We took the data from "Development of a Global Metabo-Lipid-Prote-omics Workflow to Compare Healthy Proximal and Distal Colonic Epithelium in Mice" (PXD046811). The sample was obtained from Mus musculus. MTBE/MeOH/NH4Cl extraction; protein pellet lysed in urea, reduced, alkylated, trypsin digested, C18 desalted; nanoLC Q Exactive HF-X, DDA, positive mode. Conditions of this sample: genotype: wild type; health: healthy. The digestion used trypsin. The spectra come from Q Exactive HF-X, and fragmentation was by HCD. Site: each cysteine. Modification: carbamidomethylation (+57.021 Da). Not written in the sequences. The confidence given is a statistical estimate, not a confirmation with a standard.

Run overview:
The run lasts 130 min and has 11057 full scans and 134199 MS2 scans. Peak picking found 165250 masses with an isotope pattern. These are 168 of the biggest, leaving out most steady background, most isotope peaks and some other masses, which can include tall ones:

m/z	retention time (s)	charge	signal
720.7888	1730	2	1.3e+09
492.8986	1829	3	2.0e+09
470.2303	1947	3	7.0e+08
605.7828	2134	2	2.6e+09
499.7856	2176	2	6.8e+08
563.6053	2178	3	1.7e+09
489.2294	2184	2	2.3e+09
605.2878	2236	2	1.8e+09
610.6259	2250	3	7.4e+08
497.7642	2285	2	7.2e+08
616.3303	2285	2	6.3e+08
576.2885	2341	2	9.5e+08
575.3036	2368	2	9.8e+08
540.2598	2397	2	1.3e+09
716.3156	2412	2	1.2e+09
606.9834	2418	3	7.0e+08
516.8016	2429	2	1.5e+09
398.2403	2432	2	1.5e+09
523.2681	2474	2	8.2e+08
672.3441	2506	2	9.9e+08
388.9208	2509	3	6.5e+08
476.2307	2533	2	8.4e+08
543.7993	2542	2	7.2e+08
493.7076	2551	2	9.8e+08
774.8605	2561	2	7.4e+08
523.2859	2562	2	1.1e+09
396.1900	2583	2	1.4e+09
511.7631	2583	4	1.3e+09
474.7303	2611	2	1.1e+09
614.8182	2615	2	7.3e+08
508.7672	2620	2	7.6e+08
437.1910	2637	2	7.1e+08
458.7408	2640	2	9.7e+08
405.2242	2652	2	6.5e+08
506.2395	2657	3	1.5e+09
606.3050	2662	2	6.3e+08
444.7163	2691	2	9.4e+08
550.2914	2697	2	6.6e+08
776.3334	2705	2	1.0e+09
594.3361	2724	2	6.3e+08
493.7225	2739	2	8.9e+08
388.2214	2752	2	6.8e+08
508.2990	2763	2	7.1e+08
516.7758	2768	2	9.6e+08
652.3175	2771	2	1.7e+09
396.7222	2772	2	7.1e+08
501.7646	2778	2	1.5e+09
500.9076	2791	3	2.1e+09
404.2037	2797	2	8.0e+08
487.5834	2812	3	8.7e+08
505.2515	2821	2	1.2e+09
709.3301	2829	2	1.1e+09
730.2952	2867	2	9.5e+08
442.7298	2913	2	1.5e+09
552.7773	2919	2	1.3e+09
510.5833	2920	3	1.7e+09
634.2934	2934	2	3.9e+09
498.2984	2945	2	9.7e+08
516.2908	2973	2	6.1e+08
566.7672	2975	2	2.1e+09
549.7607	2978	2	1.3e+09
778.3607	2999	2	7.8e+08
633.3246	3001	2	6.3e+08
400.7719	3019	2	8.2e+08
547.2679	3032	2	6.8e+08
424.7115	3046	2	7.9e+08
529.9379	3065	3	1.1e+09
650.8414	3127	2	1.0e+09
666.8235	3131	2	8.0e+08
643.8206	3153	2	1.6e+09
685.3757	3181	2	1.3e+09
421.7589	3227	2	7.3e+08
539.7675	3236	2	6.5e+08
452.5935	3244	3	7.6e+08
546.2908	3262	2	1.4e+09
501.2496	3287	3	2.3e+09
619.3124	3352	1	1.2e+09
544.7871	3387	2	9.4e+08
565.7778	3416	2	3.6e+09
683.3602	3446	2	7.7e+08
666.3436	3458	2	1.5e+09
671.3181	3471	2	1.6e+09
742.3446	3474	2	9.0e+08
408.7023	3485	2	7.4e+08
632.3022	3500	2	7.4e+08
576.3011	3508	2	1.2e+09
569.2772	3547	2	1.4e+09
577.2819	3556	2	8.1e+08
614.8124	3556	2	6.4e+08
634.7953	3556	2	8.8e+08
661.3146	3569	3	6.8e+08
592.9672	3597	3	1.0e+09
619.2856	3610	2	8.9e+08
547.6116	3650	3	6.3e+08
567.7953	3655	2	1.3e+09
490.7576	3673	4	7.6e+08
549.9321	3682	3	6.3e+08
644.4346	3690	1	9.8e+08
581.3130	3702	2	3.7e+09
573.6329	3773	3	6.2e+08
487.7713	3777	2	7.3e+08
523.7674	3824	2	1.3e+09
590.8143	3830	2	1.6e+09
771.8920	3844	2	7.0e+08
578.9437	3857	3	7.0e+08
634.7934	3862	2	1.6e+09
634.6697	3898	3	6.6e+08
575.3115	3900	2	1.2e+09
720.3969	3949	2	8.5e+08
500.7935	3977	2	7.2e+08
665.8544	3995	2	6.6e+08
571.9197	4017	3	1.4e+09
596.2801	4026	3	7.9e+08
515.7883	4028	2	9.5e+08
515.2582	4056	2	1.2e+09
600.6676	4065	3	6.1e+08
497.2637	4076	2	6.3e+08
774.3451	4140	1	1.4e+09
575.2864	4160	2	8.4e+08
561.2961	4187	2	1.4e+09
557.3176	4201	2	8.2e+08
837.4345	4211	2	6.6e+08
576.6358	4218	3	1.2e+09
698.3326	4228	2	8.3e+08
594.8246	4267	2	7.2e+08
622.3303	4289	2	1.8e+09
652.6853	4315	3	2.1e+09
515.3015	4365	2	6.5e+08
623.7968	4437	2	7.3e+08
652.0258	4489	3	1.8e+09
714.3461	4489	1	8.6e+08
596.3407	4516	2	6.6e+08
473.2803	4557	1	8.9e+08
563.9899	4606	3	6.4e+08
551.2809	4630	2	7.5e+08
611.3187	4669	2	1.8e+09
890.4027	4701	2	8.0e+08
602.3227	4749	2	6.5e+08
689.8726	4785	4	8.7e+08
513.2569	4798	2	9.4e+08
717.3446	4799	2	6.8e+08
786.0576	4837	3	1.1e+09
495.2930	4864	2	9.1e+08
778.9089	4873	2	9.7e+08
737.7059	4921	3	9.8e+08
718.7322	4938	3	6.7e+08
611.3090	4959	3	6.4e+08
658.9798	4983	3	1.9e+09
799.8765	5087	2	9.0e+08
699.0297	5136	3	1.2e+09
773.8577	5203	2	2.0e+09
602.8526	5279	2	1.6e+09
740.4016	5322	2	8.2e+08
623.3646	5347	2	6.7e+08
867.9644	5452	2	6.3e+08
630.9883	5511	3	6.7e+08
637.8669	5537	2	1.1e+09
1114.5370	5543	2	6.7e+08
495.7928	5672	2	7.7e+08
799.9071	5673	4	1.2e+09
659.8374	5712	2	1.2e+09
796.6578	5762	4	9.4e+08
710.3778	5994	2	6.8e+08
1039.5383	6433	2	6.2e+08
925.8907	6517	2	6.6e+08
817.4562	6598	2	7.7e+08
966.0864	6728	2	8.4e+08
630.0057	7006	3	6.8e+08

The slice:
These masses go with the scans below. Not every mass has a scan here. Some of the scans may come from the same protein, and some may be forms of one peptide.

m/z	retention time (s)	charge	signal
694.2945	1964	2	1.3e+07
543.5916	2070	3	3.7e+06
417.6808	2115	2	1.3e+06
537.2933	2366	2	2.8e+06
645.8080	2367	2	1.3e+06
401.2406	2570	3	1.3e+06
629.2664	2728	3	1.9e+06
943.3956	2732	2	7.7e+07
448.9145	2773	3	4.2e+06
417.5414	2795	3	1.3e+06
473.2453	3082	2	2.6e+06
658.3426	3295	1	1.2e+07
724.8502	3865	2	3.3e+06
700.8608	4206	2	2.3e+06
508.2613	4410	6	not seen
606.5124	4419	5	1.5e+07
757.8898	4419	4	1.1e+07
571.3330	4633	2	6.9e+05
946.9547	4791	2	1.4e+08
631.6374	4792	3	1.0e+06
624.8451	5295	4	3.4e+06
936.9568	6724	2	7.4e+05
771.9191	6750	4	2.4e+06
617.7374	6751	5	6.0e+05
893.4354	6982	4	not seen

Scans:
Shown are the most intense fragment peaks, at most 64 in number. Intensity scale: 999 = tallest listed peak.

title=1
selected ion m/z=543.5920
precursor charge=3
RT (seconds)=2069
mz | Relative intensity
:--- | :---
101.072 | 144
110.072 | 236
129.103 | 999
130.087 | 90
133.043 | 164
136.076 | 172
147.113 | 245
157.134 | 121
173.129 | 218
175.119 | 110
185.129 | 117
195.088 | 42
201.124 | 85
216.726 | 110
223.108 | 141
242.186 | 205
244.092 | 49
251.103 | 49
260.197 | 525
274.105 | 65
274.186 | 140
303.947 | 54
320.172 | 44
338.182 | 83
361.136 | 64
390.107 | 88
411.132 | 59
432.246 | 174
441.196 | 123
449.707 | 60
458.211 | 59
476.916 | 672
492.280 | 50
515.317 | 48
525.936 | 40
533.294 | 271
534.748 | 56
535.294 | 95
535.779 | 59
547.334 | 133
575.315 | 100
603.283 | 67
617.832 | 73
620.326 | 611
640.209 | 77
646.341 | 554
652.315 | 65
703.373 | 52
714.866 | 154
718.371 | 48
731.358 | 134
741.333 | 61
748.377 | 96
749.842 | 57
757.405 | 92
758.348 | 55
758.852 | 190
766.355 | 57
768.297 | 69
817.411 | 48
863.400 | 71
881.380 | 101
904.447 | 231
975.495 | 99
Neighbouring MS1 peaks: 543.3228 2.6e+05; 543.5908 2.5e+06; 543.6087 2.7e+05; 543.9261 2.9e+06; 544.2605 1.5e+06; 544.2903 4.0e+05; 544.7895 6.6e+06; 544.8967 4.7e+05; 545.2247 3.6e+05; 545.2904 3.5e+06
Ion assignments: 147.113 -> y1, 260.197 -> y2, 432.246 -> y4, 533.294 -> y5, 620.326 -> y6, 748.377 -> y7, 758.348 -> y13^2+, 242.186 -> b2, 492.280 -> b4, 652.315 -> b5, 766.355 -> b6, 881.380 -> b7, 441.196 -> b7^2+, 129.103 -> y1-H2O, 130.087 -> y1-NH3, 731.358 -> y7-NH3, 274.105 -> internal TGD, 361.136 -> internal STGD, 390.107 -> internal CND, 411.132 -> internal SYC, 101.072 -> immonium Q, 133.043 -> immonium C(cam), 136.076 -> immonium Y
Putative IDs:
* LKSYCNDQSTGDIK: 0.99

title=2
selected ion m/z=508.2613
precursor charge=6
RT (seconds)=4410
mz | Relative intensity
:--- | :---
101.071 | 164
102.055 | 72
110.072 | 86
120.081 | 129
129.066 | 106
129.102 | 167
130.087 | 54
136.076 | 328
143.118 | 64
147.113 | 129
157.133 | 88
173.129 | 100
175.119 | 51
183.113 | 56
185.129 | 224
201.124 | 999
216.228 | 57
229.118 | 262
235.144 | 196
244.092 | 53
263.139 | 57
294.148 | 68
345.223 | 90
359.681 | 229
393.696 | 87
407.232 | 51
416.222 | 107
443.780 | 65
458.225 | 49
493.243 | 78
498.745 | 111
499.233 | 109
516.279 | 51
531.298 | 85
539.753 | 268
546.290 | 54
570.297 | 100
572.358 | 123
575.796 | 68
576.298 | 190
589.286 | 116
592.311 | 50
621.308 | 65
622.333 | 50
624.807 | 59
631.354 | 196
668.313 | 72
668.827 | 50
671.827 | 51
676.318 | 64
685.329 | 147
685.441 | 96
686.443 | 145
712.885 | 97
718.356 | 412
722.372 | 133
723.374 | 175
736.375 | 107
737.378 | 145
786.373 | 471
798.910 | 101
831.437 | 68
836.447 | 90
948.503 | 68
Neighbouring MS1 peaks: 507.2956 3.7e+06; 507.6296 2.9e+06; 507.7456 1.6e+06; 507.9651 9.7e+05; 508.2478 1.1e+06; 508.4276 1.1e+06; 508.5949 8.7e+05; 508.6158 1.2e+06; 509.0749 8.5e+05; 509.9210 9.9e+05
Ion assignments: 147.113 -> y1, 493.243 -> y4, 592.311 -> y5, 393.696 -> y7^2+, 458.225 -> y8^2+, 539.753 -> y9^2+, 589.286 -> y10^2+, 624.807 -> y11^2+, 668.313 -> y12^2+, 129.066 -> b2, 244.092 -> b3, 798.910 -> b15^2+, 129.102 -> y1-H2O, 130.087 -> y1-NH3, 101.071 -> a2, 102.055 -> immonium E, 110.072 -> immonium H, 136.076 -> immonium Y
Putative IDs:
* GADINAPDKHHITP[Oxidation]LLSAVYEGHVSCVK: 0.20
* GADINAP[Oxidation]DKHHITPLLSAVYEGHVSCVK: 0.15
Same sequence; the site is what is uncertain.

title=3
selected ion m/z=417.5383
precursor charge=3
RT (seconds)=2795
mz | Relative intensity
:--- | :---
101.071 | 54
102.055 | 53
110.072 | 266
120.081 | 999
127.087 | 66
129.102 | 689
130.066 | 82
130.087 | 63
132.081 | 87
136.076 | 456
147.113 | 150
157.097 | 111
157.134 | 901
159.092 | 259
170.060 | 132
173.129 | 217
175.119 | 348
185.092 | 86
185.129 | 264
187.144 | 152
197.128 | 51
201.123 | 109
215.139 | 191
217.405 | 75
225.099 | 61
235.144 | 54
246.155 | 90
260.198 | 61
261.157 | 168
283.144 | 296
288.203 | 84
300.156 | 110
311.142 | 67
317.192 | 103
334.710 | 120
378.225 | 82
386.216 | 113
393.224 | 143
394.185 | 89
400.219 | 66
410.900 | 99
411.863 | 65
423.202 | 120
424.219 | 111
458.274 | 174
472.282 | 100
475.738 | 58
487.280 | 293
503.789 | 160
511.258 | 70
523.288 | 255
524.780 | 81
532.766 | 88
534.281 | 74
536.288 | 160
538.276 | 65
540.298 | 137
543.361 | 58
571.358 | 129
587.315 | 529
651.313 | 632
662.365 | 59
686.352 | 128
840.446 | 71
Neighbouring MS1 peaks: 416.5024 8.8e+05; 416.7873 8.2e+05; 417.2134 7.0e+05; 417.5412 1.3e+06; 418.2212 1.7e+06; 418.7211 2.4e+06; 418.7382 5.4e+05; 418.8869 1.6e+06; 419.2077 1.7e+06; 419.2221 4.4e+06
Ion assignments: 175.119 -> y1, 246.155 -> y2, 393.224 -> y3, 540.298 -> y4, 840.446 -> y7, 532.766 -> y9^2+, 411.863 -> parent-NH3^3+, 110.072 -> immonium H, 120.081 -> immonium F, 159.092 -> immonium W
Putative IDs:
* WSHDGKFFAR: 0.90

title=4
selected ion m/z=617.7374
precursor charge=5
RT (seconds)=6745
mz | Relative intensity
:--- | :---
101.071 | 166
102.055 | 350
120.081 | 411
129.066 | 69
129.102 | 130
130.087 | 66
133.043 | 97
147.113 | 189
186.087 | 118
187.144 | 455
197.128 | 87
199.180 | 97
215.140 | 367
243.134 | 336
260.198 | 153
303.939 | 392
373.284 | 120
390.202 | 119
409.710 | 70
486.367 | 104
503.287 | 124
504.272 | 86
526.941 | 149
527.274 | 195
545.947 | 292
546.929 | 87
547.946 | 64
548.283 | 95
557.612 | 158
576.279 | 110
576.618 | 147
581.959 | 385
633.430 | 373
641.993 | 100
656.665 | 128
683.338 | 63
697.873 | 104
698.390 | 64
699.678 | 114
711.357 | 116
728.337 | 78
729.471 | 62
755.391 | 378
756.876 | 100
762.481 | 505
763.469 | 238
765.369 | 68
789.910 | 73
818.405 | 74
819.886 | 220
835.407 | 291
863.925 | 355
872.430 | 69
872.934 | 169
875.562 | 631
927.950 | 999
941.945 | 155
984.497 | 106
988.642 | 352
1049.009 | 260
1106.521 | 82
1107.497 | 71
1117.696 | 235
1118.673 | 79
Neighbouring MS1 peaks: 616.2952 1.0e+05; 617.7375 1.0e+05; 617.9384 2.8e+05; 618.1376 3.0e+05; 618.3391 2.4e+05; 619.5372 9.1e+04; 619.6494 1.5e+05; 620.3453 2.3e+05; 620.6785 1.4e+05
Ion assignments: 147.113 -> y1, 260.198 -> y2, 373.284 -> y3, 187.144 -> y3^2+, 486.367 -> y4, 633.430 -> y5, 762.481 -> y6, 875.562 -> y7, 988.642 -> y8, 1117.696 -> y9, 215.140 -> b2, 697.873 -> b13^2+, 755.391 -> b14^2+, 835.407 -> b15^2+, 863.925 -> b16^2+, 576.279 -> b16^3+, 927.950 -> b17^2+, 984.497 -> b18^2+, 656.665 -> b18^3+, 1049.009 -> b19^2+, 699.678 -> b19^3+, 129.102 -> y1-H2O, 130.087 -> y1-NH3, 197.128 -> b2-H2O, 186.087 -> internal GQ, 243.134 -> internal LE, 390.202 -> internal LEF, 503.287 -> internal ILEF, 101.071 -> immonium Q, 102.055 -> immonium E, 120.081 -> immonium F, 133.043 -> immonium C(cam), 576.618 -> b16^3+ iso1
Putative IDs:
* TLEGGRKPLHYAADCGQLEILEFLLLK: 0.99

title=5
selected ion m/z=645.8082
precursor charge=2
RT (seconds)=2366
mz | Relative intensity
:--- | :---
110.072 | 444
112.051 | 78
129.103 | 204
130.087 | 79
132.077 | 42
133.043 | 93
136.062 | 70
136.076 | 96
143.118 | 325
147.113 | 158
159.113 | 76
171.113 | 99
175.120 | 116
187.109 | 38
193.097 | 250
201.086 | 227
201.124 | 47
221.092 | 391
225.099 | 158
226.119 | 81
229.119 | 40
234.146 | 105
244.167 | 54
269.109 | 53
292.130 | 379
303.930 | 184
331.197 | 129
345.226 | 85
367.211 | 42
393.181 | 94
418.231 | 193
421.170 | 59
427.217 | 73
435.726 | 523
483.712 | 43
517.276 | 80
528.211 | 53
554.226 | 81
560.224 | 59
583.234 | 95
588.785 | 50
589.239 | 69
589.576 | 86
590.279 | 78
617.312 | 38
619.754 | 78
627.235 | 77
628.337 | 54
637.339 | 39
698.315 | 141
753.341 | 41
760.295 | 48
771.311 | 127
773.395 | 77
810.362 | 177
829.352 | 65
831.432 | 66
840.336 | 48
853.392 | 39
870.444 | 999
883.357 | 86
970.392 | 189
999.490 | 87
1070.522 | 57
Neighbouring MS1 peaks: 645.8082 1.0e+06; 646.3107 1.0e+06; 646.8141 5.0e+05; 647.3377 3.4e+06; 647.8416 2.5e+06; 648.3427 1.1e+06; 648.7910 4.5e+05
Ion assignments: 175.120 -> y1, 345.226 -> y3, 517.276 -> y5, 773.395 -> y8, 870.444 -> y9, 435.726 -> y9^2+, 999.490 -> y10, 1070.522 -> y11, 221.092 -> b2, 292.130 -> b3, 421.170 -> b4, 427.217 -> y9-NH3^2+, 193.097 -> a2, 393.181 -> a4, 136.076 -> immonium Y
Putative IDs:
* GYAEPQGAGDAVR: 0.99

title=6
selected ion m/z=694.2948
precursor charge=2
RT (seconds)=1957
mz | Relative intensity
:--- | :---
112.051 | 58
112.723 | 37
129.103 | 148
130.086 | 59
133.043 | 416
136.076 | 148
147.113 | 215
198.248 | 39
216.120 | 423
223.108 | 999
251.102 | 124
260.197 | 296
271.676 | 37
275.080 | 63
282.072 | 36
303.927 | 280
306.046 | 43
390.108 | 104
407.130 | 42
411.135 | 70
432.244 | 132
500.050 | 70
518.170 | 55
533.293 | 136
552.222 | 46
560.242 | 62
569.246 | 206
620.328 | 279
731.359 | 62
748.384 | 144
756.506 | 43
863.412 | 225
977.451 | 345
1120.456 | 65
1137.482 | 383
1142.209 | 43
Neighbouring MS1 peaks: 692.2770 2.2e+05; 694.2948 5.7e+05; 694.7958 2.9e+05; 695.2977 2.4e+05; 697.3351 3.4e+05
Compared with scan 1, the neutral mass is about 241.18 Da lighter. The peaks in common include that scan's y1, y2, y4, y5, y6 and y7. Shifted by that mass: scan 1's b4 to 251.102 (b2 here), b5 to 411.135 (b3 here).
Ion assignments: 147.113 -> y1, 260.197 -> y2, 432.244 -> y4, 533.293 -> y5, 620.328 -> y6, 748.384 -> y7, 863.412 -> y8, 977.451 -> y9, 1137.482 -> y10, 569.246 -> y10^2+, 251.102 -> b2, 411.135 -> b3, 129.103 -> y1-H2O, 130.086 -> y1-NH3, 731.359 -> y7-NH3, 1120.456 -> y10-NH3, 560.242 -> y10-H2O^2+, 223.108 -> a2, 275.080 -> internal CN, 390.108 -> internal CND, 518.170 -> internal CNDQ, 133.043 -> immonium C(cam), 136.076 -> immonium Y
Putative IDs:
* SYCNDQSTGDIK: 0.99

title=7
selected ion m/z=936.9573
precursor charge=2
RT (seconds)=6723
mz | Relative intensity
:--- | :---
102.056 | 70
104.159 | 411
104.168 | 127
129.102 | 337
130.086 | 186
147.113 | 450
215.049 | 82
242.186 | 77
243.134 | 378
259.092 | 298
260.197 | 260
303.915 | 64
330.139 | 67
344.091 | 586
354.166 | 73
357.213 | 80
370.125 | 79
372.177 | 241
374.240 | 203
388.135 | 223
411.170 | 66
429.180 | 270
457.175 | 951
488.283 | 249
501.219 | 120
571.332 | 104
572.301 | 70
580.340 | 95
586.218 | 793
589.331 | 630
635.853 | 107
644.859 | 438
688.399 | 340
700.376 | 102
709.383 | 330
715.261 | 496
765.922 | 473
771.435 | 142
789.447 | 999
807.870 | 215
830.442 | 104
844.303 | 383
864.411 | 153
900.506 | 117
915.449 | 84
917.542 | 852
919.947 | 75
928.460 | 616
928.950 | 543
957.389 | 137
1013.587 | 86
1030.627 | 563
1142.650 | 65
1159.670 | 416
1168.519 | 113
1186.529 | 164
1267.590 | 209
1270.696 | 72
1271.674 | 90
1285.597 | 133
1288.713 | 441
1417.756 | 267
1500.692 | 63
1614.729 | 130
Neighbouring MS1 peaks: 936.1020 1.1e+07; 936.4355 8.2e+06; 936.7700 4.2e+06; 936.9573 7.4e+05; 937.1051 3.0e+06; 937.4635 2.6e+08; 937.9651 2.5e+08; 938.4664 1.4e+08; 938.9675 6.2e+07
Ion assignments: no assignments
Putative IDs: unassigned

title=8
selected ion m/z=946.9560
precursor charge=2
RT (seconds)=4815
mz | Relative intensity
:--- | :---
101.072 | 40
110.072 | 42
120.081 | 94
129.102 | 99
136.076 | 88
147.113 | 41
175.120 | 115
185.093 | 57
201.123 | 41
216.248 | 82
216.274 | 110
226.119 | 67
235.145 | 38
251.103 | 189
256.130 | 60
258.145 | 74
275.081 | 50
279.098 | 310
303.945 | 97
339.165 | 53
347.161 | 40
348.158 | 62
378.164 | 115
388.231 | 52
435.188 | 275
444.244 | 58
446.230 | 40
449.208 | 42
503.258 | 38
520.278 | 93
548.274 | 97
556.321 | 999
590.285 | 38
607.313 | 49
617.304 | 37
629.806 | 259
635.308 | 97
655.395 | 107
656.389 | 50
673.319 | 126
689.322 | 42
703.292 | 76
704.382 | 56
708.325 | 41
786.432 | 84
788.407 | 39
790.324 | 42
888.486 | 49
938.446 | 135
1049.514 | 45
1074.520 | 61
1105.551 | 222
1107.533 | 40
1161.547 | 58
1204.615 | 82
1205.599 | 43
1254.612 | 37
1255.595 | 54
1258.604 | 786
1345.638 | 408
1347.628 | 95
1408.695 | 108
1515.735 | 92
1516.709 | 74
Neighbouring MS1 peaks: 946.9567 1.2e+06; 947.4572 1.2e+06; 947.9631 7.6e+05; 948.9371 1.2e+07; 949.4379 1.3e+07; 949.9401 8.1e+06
Ion assignments: 175.120 -> y1, 388.231 -> y3, 556.321 -> y5, 655.395 -> y6, 786.432 -> y7, 1074.520 -> y9, 1161.547 -> y10, 1258.604 -> y11, 629.806 -> y11^2+, 1345.638 -> y12, 673.319 -> y12^2+, 1515.735 -> y14, 279.098 -> b2, 378.164 -> b3, 435.188 -> b4, 548.274 -> b5, 635.308 -> b6, 251.103 -> a2, 520.278 -> a5, 607.313 -> a6, 938.446 -> parent-NH3^2+, 185.093 -> internal SP, 201.123 -> internal LS, 258.145 -> internal GLS, 703.292 -> internal PSQCMV, 101.072 -> immonium Q, 136.076 -> immonium Y
Putative IDs:
* DYVGLSPSQCMVPANVR: 0.99

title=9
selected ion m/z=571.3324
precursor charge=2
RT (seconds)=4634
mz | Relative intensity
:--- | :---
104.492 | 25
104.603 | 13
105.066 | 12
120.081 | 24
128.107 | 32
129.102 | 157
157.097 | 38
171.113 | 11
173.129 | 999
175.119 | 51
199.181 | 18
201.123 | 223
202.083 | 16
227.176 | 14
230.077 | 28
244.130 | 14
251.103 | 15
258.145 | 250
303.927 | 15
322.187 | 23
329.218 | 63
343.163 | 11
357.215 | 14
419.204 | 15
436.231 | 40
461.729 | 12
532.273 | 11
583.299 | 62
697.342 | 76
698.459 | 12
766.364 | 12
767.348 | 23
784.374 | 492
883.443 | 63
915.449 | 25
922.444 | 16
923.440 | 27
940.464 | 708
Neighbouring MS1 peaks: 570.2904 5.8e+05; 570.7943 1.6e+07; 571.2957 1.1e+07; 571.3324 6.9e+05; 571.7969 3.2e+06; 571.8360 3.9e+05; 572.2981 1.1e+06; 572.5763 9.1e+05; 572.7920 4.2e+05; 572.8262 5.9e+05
Ion assignments: 175.119 -> y1, 698.459 -> y6
Putative IDs:
* ADGTVTLVLPR: 0.60

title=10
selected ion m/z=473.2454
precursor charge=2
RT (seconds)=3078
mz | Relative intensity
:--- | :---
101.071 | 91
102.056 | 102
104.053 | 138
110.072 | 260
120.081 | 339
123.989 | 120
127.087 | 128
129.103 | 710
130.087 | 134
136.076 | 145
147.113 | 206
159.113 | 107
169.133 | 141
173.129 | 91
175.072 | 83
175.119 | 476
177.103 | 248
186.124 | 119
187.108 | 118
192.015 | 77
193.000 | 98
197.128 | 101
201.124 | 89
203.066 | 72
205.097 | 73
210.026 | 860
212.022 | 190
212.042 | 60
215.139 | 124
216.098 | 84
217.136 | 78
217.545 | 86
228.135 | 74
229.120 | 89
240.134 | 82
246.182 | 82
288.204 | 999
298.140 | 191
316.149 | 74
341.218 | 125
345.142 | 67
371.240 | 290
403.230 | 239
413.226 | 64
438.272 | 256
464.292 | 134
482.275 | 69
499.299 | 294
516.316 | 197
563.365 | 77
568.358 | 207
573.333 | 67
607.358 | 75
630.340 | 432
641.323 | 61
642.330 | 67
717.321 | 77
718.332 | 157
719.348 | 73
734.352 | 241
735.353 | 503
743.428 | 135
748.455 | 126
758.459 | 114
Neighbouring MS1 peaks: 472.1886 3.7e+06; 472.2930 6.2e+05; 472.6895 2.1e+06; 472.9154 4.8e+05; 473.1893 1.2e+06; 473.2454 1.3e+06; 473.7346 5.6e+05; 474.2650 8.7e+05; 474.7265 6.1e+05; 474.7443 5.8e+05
Ion assignments: 175.119 -> y1, 371.240 -> y3, 499.299 -> y4, 630.340 -> y5, 743.428 -> y6, 203.066 -> b2, 316.149 -> b3, 482.275 -> y4-NH3, 298.140 -> b3-H2O, 175.072 -> a2, 101.071 -> immonium Q, 104.053 -> immonium M
Putative IDs:
* DSLMQPVR: 0.98

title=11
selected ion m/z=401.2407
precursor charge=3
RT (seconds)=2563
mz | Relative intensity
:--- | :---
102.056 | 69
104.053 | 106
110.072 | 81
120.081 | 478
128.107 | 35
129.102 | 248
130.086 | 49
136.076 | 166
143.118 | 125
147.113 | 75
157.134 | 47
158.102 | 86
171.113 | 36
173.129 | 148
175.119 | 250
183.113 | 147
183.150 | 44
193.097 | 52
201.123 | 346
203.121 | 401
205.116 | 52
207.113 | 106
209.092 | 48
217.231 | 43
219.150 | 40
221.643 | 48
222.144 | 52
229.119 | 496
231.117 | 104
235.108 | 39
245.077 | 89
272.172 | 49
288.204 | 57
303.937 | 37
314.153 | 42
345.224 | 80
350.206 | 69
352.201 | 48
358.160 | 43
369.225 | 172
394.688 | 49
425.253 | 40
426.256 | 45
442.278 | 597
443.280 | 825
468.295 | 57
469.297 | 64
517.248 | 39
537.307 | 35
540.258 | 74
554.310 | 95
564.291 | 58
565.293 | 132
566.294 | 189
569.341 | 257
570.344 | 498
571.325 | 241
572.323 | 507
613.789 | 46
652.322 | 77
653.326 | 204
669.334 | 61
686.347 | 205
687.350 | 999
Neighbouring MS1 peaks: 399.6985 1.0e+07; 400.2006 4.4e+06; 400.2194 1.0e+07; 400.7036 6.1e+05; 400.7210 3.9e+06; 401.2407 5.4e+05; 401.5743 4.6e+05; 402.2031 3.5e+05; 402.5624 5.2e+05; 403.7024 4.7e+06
Ion assignments: 175.119 -> y1, 537.307 -> y9^2+, 102.056 -> immonium E, 120.081 -> immonium F
Putative IDs:
* KPLKELGNFR: 0.50

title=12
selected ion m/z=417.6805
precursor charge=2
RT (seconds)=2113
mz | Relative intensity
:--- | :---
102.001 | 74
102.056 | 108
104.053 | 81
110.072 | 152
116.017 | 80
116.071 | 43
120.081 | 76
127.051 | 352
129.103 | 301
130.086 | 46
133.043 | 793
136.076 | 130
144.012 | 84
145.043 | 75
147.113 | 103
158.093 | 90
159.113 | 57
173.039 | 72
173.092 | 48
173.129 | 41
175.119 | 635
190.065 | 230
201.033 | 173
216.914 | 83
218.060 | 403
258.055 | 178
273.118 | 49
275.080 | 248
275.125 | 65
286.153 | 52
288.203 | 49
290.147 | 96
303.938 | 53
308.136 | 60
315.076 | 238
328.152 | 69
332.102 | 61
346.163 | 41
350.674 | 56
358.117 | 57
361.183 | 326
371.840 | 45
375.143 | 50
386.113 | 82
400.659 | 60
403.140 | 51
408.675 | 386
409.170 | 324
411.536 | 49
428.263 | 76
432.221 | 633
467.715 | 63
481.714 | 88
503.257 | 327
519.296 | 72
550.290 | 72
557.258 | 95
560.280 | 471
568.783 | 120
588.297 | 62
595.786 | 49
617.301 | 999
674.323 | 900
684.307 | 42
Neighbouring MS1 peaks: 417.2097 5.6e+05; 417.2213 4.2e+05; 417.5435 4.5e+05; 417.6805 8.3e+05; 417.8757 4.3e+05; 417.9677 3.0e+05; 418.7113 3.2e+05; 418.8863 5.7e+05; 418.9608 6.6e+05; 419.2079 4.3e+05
Ion assignments: 175.119 -> y1, 290.147 -> y2, 503.257 -> y4, 617.301 -> y5, 218.060 -> b2, 332.102 -> b3, 158.093 -> y1-NH3, 273.118 -> y2-NH3, 315.076 -> b3-NH3, 190.065 -> a2, 408.675 -> parent-H2O^2+, 409.170 -> parent-NH3^2+, 133.043 -> immonium C(cam)
Putative IDs:
* GCNVNDR: 0.70

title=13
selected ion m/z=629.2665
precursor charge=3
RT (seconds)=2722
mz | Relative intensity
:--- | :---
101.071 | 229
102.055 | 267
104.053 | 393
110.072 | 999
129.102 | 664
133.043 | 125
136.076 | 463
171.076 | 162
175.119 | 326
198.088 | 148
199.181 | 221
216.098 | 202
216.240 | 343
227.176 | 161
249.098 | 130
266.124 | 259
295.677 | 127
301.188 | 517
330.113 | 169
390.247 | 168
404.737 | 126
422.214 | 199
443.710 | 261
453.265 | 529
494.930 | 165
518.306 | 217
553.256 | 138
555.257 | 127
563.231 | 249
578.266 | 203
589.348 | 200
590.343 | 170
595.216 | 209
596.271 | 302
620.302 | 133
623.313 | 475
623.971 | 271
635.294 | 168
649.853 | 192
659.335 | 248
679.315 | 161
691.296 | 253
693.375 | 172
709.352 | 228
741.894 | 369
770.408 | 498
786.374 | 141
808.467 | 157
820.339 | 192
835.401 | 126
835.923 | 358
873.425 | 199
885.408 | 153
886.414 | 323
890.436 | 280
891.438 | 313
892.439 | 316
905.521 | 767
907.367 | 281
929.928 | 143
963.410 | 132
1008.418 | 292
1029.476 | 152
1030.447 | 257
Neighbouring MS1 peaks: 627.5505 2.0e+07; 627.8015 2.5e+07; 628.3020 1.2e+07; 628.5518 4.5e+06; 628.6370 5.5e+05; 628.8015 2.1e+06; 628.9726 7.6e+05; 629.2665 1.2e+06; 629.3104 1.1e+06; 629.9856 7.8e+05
Ion assignments: 175.119 -> y1, 563.231 -> y4, 691.296 -> y5, 820.339 -> y6, 907.367 -> y7, 1008.418 -> y8, 595.216 -> b5, 101.071 -> immonium Q, 102.055 -> immonium E, 133.043 -> immonium C(cam), 136.076 -> immonium Y
Putative IDs:
* VDCGYPSVTSEQCNNR: 0.90

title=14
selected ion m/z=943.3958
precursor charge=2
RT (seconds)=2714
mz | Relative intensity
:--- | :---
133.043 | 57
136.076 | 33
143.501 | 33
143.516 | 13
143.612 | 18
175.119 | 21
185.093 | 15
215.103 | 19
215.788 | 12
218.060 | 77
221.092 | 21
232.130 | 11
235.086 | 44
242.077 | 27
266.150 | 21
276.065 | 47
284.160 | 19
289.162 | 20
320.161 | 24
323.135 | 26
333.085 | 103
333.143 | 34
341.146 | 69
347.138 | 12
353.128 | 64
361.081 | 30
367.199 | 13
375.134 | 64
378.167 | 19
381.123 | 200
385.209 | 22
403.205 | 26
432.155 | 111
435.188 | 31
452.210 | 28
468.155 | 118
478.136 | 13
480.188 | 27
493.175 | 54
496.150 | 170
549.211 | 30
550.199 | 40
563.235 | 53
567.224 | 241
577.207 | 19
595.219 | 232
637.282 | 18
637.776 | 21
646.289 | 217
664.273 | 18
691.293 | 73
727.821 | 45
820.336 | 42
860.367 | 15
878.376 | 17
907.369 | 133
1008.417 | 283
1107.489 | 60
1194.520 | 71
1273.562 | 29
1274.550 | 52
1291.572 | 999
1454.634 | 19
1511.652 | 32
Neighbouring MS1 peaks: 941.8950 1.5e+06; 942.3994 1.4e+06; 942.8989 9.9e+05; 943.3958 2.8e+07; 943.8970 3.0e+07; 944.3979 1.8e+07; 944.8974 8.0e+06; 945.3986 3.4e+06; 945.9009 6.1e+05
The same neutral mass as scan 13, in a different charge state and at about the same time. Shared peaks include that scan's b5, y1, y4, y5, y6, y7 and y8.
Ion assignments: 175.119 -> y1, 289.162 -> y2, 403.205 -> y3, 563.235 -> y4, 691.293 -> y5, 820.336 -> y6, 907.369 -> y7, 1008.417 -> y8, 1107.489 -> y9, 1194.520 -> y10, 1291.572 -> y11, 646.289 -> y11^2+, 1454.634 -> y12, 727.821 -> y12^2+, 1511.652 -> y13, 215.103 -> b2, 375.134 -> b3, 432.155 -> b4, 595.219 -> b5, 878.376 -> b8, 1273.562 -> y11-H2O, 1274.550 -> y11-NH3, 637.282 -> y11-H2O^2+, 637.776 -> y11-NH3^2+, 577.207 -> b5-H2O, 860.367 -> b8-H2O, 347.138 -> a3, 567.224 -> a5, 185.093 -> internal PS, 218.060 -> internal CG, 221.092 -> internal GY, 266.150 -> internal PSV-H2O, 276.065 -> internal DC, 284.160 -> internal PSV, 333.085 -> internal DCG, 381.123 -> internal CGY, 385.209 -> internal PSVT, 496.150 -> internal DCGY, 133.043 -> immonium C(cam), 136.076 -> immonium Y
Putative IDs:
* VDCGYPSVTSEQCNNR: 0.99

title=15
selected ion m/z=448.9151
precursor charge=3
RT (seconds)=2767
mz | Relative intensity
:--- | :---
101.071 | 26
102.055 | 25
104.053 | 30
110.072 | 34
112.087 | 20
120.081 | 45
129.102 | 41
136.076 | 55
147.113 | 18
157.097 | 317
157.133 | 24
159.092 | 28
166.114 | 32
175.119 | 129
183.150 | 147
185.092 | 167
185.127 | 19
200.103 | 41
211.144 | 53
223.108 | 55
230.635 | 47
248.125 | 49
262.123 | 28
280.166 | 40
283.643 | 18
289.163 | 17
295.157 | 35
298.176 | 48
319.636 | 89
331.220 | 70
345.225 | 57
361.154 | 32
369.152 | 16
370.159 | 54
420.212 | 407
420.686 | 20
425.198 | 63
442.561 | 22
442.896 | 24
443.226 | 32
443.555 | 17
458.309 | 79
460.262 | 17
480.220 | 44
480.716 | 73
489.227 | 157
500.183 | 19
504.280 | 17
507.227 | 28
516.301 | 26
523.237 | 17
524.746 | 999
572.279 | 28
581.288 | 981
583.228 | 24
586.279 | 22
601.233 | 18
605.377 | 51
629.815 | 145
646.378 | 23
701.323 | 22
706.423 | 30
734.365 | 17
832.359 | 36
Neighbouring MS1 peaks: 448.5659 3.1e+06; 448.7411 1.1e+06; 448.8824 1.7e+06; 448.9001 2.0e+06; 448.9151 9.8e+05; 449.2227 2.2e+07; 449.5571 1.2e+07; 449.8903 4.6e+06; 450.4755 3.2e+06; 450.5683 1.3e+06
Ion assignments: 147.113 -> y1, 504.280 -> y4, 129.102 -> y1-H2O, 102.055 -> immonium E, 159.092 -> immonium W
Putative IDs:
* KGNLEWLDKNK: 0.60
Probable co-eluting peptide: NRDHDTFLAVR (3+, m/z 448.57): 175.119 -> y1, 345.225 -> y3, 458.309 -> y4, 523.237 -> b4, 605.377 -> y5, 706.423 -> y6

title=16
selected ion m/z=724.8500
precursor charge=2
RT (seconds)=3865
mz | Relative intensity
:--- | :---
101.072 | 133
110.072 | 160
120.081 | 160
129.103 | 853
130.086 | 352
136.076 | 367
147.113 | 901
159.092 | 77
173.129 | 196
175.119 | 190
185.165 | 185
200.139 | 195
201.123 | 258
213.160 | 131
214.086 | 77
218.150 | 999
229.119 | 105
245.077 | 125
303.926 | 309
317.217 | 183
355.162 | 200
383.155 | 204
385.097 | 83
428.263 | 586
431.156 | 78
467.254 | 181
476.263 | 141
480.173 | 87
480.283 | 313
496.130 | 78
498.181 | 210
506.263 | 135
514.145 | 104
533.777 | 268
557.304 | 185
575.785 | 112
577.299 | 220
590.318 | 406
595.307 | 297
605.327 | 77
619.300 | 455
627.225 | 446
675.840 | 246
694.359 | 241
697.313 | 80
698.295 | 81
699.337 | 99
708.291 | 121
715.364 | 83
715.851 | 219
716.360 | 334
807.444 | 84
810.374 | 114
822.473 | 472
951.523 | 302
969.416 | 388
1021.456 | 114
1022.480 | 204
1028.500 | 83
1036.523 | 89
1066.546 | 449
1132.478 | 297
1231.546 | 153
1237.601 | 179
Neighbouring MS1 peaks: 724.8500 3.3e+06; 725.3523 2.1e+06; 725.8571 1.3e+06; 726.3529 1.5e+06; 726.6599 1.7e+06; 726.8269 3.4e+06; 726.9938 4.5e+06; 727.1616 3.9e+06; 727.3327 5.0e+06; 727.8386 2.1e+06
Ion assignments: 147.113 -> y1, 218.150 -> y2, 317.217 -> y3, 480.283 -> y4, 595.307 -> y5, 822.473 -> y7, 951.523 -> y8, 476.263 -> y8^2+, 1066.546 -> y9, 533.777 -> y9^2+, 590.318 -> y10^2+, 383.155 -> b4, 498.181 -> b5, 627.225 -> b6, 969.416 -> b9, 1132.478 -> b10, 1231.546 -> b11, 129.103 -> y1-H2O, 130.086 -> y1-NH3, 200.139 -> y2-H2O, 201.123 -> y2-NH3, 577.299 -> y5-H2O, 467.254 -> y8-H2O^2+, 480.173 -> b5-H2O, 708.291 -> b7-H2O, 355.162 -> a4, 715.851 -> parent-H2O^2+, 229.119 -> internal DL, 245.077 -> internal DE, 506.263 -> internal VKDY, 136.076 -> immonium Y
Putative IDs:
* N[Ammonia-loss]GDLDEVKDYVAK: 0.70

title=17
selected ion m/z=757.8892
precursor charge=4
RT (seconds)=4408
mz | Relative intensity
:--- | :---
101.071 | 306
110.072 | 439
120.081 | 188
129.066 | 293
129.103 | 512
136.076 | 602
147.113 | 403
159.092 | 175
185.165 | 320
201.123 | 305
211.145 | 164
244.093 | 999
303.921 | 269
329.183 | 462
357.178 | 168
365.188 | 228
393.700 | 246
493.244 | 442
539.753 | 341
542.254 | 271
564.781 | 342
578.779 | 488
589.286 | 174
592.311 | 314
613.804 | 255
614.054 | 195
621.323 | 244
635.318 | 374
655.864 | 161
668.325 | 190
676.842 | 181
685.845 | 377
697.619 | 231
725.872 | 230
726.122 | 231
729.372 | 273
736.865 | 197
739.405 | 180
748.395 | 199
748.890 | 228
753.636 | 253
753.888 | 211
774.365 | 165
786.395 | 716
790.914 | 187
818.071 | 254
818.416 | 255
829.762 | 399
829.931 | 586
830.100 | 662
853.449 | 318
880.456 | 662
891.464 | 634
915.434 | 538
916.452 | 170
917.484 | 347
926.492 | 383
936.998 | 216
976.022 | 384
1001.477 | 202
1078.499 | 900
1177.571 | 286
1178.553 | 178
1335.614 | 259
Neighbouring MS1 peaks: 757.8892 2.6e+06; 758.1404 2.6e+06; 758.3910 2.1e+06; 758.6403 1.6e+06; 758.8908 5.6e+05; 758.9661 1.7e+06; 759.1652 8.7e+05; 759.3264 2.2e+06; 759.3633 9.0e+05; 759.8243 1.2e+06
Ion assignments: 147.113 -> y1, 493.244 -> y4, 592.311 -> y5, 729.372 -> y6, 365.188 -> y6^2+, 786.395 -> y7, 393.700 -> y7^2+, 915.434 -> y8, 1078.499 -> y9, 539.753 -> y9^2+, 1177.571 -> y10, 589.286 -> y10^2+, 668.325 -> y12^2+, 829.931 -> y15^2+, 880.456 -> y16^2+, 936.998 -> y17^2+, 829.762 -> y22^3+, 853.449 -> y23^3+, 891.464 -> y24^3+, 725.872 -> y26^4+, 129.066 -> b2, 244.093 -> b3, 357.178 -> b4, 542.254 -> b6, 578.779 -> b11^2+, 635.318 -> b12^2+, 685.845 -> b13^2+, 790.914 -> b15^2+, 926.492 -> b18^2+, 976.022 -> b19^2+, 748.395 -> b21^3+, 129.103 -> y1-H2O, 1001.477 -> b10-H2O, 676.842 -> b13-H2O^2+, 917.484 -> b18-H2O^2+, 101.071 -> a2, 329.183 -> a4, 753.636 -> parent-NH3^4+, 201.123 -> internal LS, 211.145 -> internal PL, 110.072 -> immonium H, 136.076 -> immonium Y, 726.122 -> y26^4+ iso1, 753.888 -> parent-NH3^4+ iso1, 830.100 -> y22^3+ iso1
Putative IDs:
* GADINAPDKHHITPLLSAVYEGHVSCVK: 0.99

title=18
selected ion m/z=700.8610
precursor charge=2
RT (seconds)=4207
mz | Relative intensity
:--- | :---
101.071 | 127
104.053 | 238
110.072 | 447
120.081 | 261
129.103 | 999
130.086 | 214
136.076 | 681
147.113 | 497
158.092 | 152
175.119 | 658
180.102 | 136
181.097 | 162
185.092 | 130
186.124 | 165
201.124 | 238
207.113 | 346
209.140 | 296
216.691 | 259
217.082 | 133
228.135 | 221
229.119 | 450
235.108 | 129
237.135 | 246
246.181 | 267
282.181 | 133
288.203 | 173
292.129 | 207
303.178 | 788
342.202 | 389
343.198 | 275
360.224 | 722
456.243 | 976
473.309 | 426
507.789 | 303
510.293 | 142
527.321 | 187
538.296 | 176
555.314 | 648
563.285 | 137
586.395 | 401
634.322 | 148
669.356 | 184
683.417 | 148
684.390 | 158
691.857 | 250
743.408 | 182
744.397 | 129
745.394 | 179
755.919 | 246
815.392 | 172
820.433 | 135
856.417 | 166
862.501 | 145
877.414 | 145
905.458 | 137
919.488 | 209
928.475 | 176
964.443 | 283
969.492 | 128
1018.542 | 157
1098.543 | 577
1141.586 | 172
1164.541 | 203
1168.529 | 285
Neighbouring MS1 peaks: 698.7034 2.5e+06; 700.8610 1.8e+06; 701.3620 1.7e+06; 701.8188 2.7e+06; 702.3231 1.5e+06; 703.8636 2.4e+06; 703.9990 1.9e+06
Ion assignments: 175.119 -> y1, 303.178 -> y2, 507.789 -> y8^2+, 856.417 -> b8, 1098.543 -> b10, 158.092 -> y1-NH3, 691.857 -> parent-H2O^2+, 101.071 -> immonium Q
Putative IDs:
* [Acetyl]-AGSELRAELEQR: 0.85
* ALEEERAGLEQR: 0.15
More than one peptide fits the precursor and some of the fragments.
Probable co-eluting peptide: AYGFSCDGEGVLK (2+, m/z 701.82): 147.113 -> y1, 235.108 -> b2, 292.129 -> b3, 877.414 -> y8, 964.443 -> y9, 1168.529 -> y11

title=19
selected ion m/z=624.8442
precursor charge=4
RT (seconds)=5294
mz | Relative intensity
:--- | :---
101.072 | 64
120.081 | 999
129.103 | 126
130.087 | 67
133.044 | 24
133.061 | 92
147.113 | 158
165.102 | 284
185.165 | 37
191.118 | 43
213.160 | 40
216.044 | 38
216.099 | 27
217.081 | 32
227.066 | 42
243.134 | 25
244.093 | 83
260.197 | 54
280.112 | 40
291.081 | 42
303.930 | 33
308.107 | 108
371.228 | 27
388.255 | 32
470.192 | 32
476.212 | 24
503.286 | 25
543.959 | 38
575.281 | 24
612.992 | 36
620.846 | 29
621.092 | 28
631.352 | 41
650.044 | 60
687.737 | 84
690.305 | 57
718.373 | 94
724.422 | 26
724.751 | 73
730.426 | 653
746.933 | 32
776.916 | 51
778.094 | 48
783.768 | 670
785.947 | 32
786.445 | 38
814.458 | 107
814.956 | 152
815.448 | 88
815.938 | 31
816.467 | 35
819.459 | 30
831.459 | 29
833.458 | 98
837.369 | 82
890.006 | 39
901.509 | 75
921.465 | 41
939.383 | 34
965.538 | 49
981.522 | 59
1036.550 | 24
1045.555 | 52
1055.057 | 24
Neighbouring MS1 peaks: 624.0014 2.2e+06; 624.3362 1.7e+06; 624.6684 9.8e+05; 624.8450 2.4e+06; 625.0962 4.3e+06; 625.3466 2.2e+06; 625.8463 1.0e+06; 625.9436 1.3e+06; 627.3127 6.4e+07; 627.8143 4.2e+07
Ion assignments: 147.113 -> y1, 260.197 -> y2, 388.255 -> y3, 503.286 -> y4, 631.352 -> y5, 718.373 -> y6, 831.459 -> y7, 746.933 -> y13^2+, 650.044 -> y16^3+, 687.737 -> y17^3+, 730.426 -> y18^3+, 783.768 -> y19^3+, 308.107 -> b2, 776.916 -> b12^2+, 833.458 -> b13^2+, 890.006 -> b14^2+, 1055.057 -> b17^2+, 129.103 -> y1-H2O, 130.087 -> y1-NH3, 371.228 -> y3-NH3, 816.467 -> y14-NH3^2+, 280.112 -> a2, 216.099 -> internal SQ, 244.093 -> internal QD, 101.072 -> immonium Q, 120.081 -> immonium F, 133.044 -> immonium C(cam)
Putative IDs:
* FCQLLWRPRPPTLLSQDQIK: 0.99

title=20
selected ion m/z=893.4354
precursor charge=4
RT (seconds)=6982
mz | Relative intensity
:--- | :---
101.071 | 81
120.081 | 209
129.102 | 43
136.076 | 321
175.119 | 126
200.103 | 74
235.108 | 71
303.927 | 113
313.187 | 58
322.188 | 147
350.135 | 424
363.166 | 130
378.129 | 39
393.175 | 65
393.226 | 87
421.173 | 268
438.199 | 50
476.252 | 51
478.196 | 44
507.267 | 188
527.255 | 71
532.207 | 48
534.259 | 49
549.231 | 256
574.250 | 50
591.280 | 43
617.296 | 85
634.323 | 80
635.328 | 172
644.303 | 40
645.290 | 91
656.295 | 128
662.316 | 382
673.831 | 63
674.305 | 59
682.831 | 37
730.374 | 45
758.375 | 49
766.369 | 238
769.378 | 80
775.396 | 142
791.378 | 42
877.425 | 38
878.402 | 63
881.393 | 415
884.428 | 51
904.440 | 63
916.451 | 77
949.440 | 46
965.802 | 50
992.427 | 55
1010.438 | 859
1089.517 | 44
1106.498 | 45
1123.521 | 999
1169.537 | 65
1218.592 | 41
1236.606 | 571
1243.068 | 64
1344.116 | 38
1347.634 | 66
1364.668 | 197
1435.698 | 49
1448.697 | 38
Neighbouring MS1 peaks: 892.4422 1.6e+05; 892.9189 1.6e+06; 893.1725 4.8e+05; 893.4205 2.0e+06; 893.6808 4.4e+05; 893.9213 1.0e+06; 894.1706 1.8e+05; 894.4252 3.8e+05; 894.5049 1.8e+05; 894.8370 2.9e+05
Ion assignments: 527.255 -> y5, 656.295 -> y6, 769.378 -> y7, 916.451 -> y8, 1089.517 -> y20^2+, 1169.537 -> y21^2+, 1243.068 -> y22^2+, 965.802 -> y26^3+, 884.428 -> b9, 766.369 -> y14-NH3^2+, 1448.697 -> b27-NH3^2+, 129.102 -> a2, 101.071 -> immonium Q, 120.081 -> immonium F
Putative IDs:
* VGQGCATPLSLFCDDGDVKFVLDSAFLEGGHEK isolated at M+2: 0.90

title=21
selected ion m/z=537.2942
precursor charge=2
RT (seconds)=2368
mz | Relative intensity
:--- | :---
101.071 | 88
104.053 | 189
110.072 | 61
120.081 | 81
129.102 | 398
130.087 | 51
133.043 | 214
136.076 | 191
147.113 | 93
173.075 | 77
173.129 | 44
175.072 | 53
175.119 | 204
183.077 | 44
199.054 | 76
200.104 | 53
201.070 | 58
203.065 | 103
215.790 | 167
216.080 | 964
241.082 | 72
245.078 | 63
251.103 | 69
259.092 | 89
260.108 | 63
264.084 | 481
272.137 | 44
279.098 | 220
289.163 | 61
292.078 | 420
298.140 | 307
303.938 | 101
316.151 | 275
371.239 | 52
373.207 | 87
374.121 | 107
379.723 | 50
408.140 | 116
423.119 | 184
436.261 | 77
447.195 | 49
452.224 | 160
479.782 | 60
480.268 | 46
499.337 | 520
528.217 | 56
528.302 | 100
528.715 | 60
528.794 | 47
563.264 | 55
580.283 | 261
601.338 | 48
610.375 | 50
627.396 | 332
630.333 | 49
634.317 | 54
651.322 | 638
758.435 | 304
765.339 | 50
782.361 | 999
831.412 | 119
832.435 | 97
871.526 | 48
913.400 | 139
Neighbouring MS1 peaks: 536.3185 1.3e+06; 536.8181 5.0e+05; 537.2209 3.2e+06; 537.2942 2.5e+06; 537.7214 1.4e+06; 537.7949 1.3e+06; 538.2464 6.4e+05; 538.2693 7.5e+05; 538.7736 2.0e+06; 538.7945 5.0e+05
Compared with scan 10, this peptide measures about 128.10 Da heavier. The peaks in common include scan 10's b2 and b3. Shifted by that mass: that scan's y3 to 499.337 (y4 here), y4 to 627.396 (y5 here), y5 to 758.435 (y6 here), y6 to 871.526 (y7 here).
Ion assignments: 147.113 -> y1, 499.337 -> y4, 627.396 -> y5, 758.435 -> y6, 379.723 -> y6^2+, 871.526 -> y7, 436.261 -> y7^2+, 479.782 -> y8^2+, 203.065 -> b2, 316.151 -> b3, 447.195 -> b4, 129.102 -> y1-H2O, 130.087 -> y1-NH3, 610.375 -> y5-NH3, 298.140 -> b3-H2O, 175.072 -> a2, 101.071 -> immonium Q, 104.053 -> immonium M
Putative IDs:
* DSLMQPVRK: 0.99
Probable co-eluting peptide: CMMAQYNR (2+, m/z 537.22): 175.119 -> y1, 289.163 -> y2, 292.078 -> b2, 423.119 -> b3, 452.224 -> y3, 580.283 -> y4, 651.322 -> y5, 782.361 -> y6, 913.400 -> y7

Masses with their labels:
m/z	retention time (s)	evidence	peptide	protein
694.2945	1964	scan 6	SYCNDQSTGDIK	Hprt1
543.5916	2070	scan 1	LKSYCNDQSTGDIK	Hprt1
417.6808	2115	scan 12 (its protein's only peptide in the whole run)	GCNVNDR (uncertain)	Clip4, if the peptide is right (rests on one peptide)
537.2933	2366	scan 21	DSLMQPVRK	Vps4a
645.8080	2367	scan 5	GYAEPQGAGDAVR	Mblac1
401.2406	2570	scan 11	KPLKELGNFR (uncertain)	Nccrp1, if the peptide is right
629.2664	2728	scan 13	VDCGYPSVTSEQCNNR	Tff3
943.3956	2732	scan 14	VDCGYPSVTSEQCNNR	Tff3
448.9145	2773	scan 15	KGNLEWLDKNK (uncertain)	Vps25, if the peptide is right
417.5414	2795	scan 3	WSHDGKFFAR	Eif3b
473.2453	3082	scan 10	DSLMQPVR	Vps4a
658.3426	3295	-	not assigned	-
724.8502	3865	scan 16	N[Ammonia-loss]GDLDEVKDYVAK (uncertain)	Mtpn, if the peptide is right
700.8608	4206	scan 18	[Acetyl]-AGSELRAELEQR	Prorsd1
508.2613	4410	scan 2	GADINAPDKHHITP[Oxidation]LLSAVYEGHVSCVK (only a guess)	Mtpn, if the peptide is right
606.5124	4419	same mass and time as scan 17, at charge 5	GADINAPDKHHITPLLSAVYEGHVSCVK	Mtpn
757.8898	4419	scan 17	GADINAPDKHHITPLLSAVYEGHVSCVK	Mtpn
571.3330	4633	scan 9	ADGTVTLVLPR (uncertain)	Mblac1, if the peptide is right
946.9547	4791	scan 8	DYVGLSPSQCMVPANVR	Tff3
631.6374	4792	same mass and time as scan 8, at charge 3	DYVGLSPSQCMVPANVR	Tff3
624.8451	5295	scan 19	FCQLLWRPRPPTLLSQDQIK	Eif3b
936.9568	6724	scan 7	not assigned	-
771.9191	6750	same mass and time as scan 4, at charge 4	TLEGGRKPLHYAADCGQLEILEFLLLK	Mtpn
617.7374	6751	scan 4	TLEGGRKPLHYAADCGQLEILEFLLLK	Mtpn
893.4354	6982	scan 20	VGQGCATPLSLFCDDGDVKFVLDSAFLEGGHEK isolated at M+2	Prorsd1

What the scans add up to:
- Scans 1 and 6: 2 peptides of Hypoxanthine-guanine phosphoribosyltransferase (Hprt1, P00493). These scans cover residues 102-115 of its 218 residues.
- Scans 3 and 19: 2 peptides of Eukaryotic translation initiation factor 3 subunit B (Eif3b, Q8JZQ9). These scans cover residues 420-429 and 688-707 of its 803 residues.
- Scans 4 and 17: 2 peptides of Myotrophin (Mtpn, P62774). These scans cover residues 31-85 of its 118 residues. Scans 2 and 16 may belong here too.
- Scans 8, 13 and 14: 2 peptides of Trefoil factor 3 (Tff3, Q62395). These scans cover residues 24-56 of its 81 residues.
- Scans 10 and 21: 2 peptides of Vacuolar protein sorting-associated protein 4A (Vps4a, Q8VEJ9). These scans cover residues 340-348 of its 437 residues.
- Scans 18 and 20: 2 peptides of Prolyl-tRNA synthetase associated domain-containing protein 1 (Prorsd1, Q9D820). These scans cover residues 2-13 and 101-133 of its 169 residues.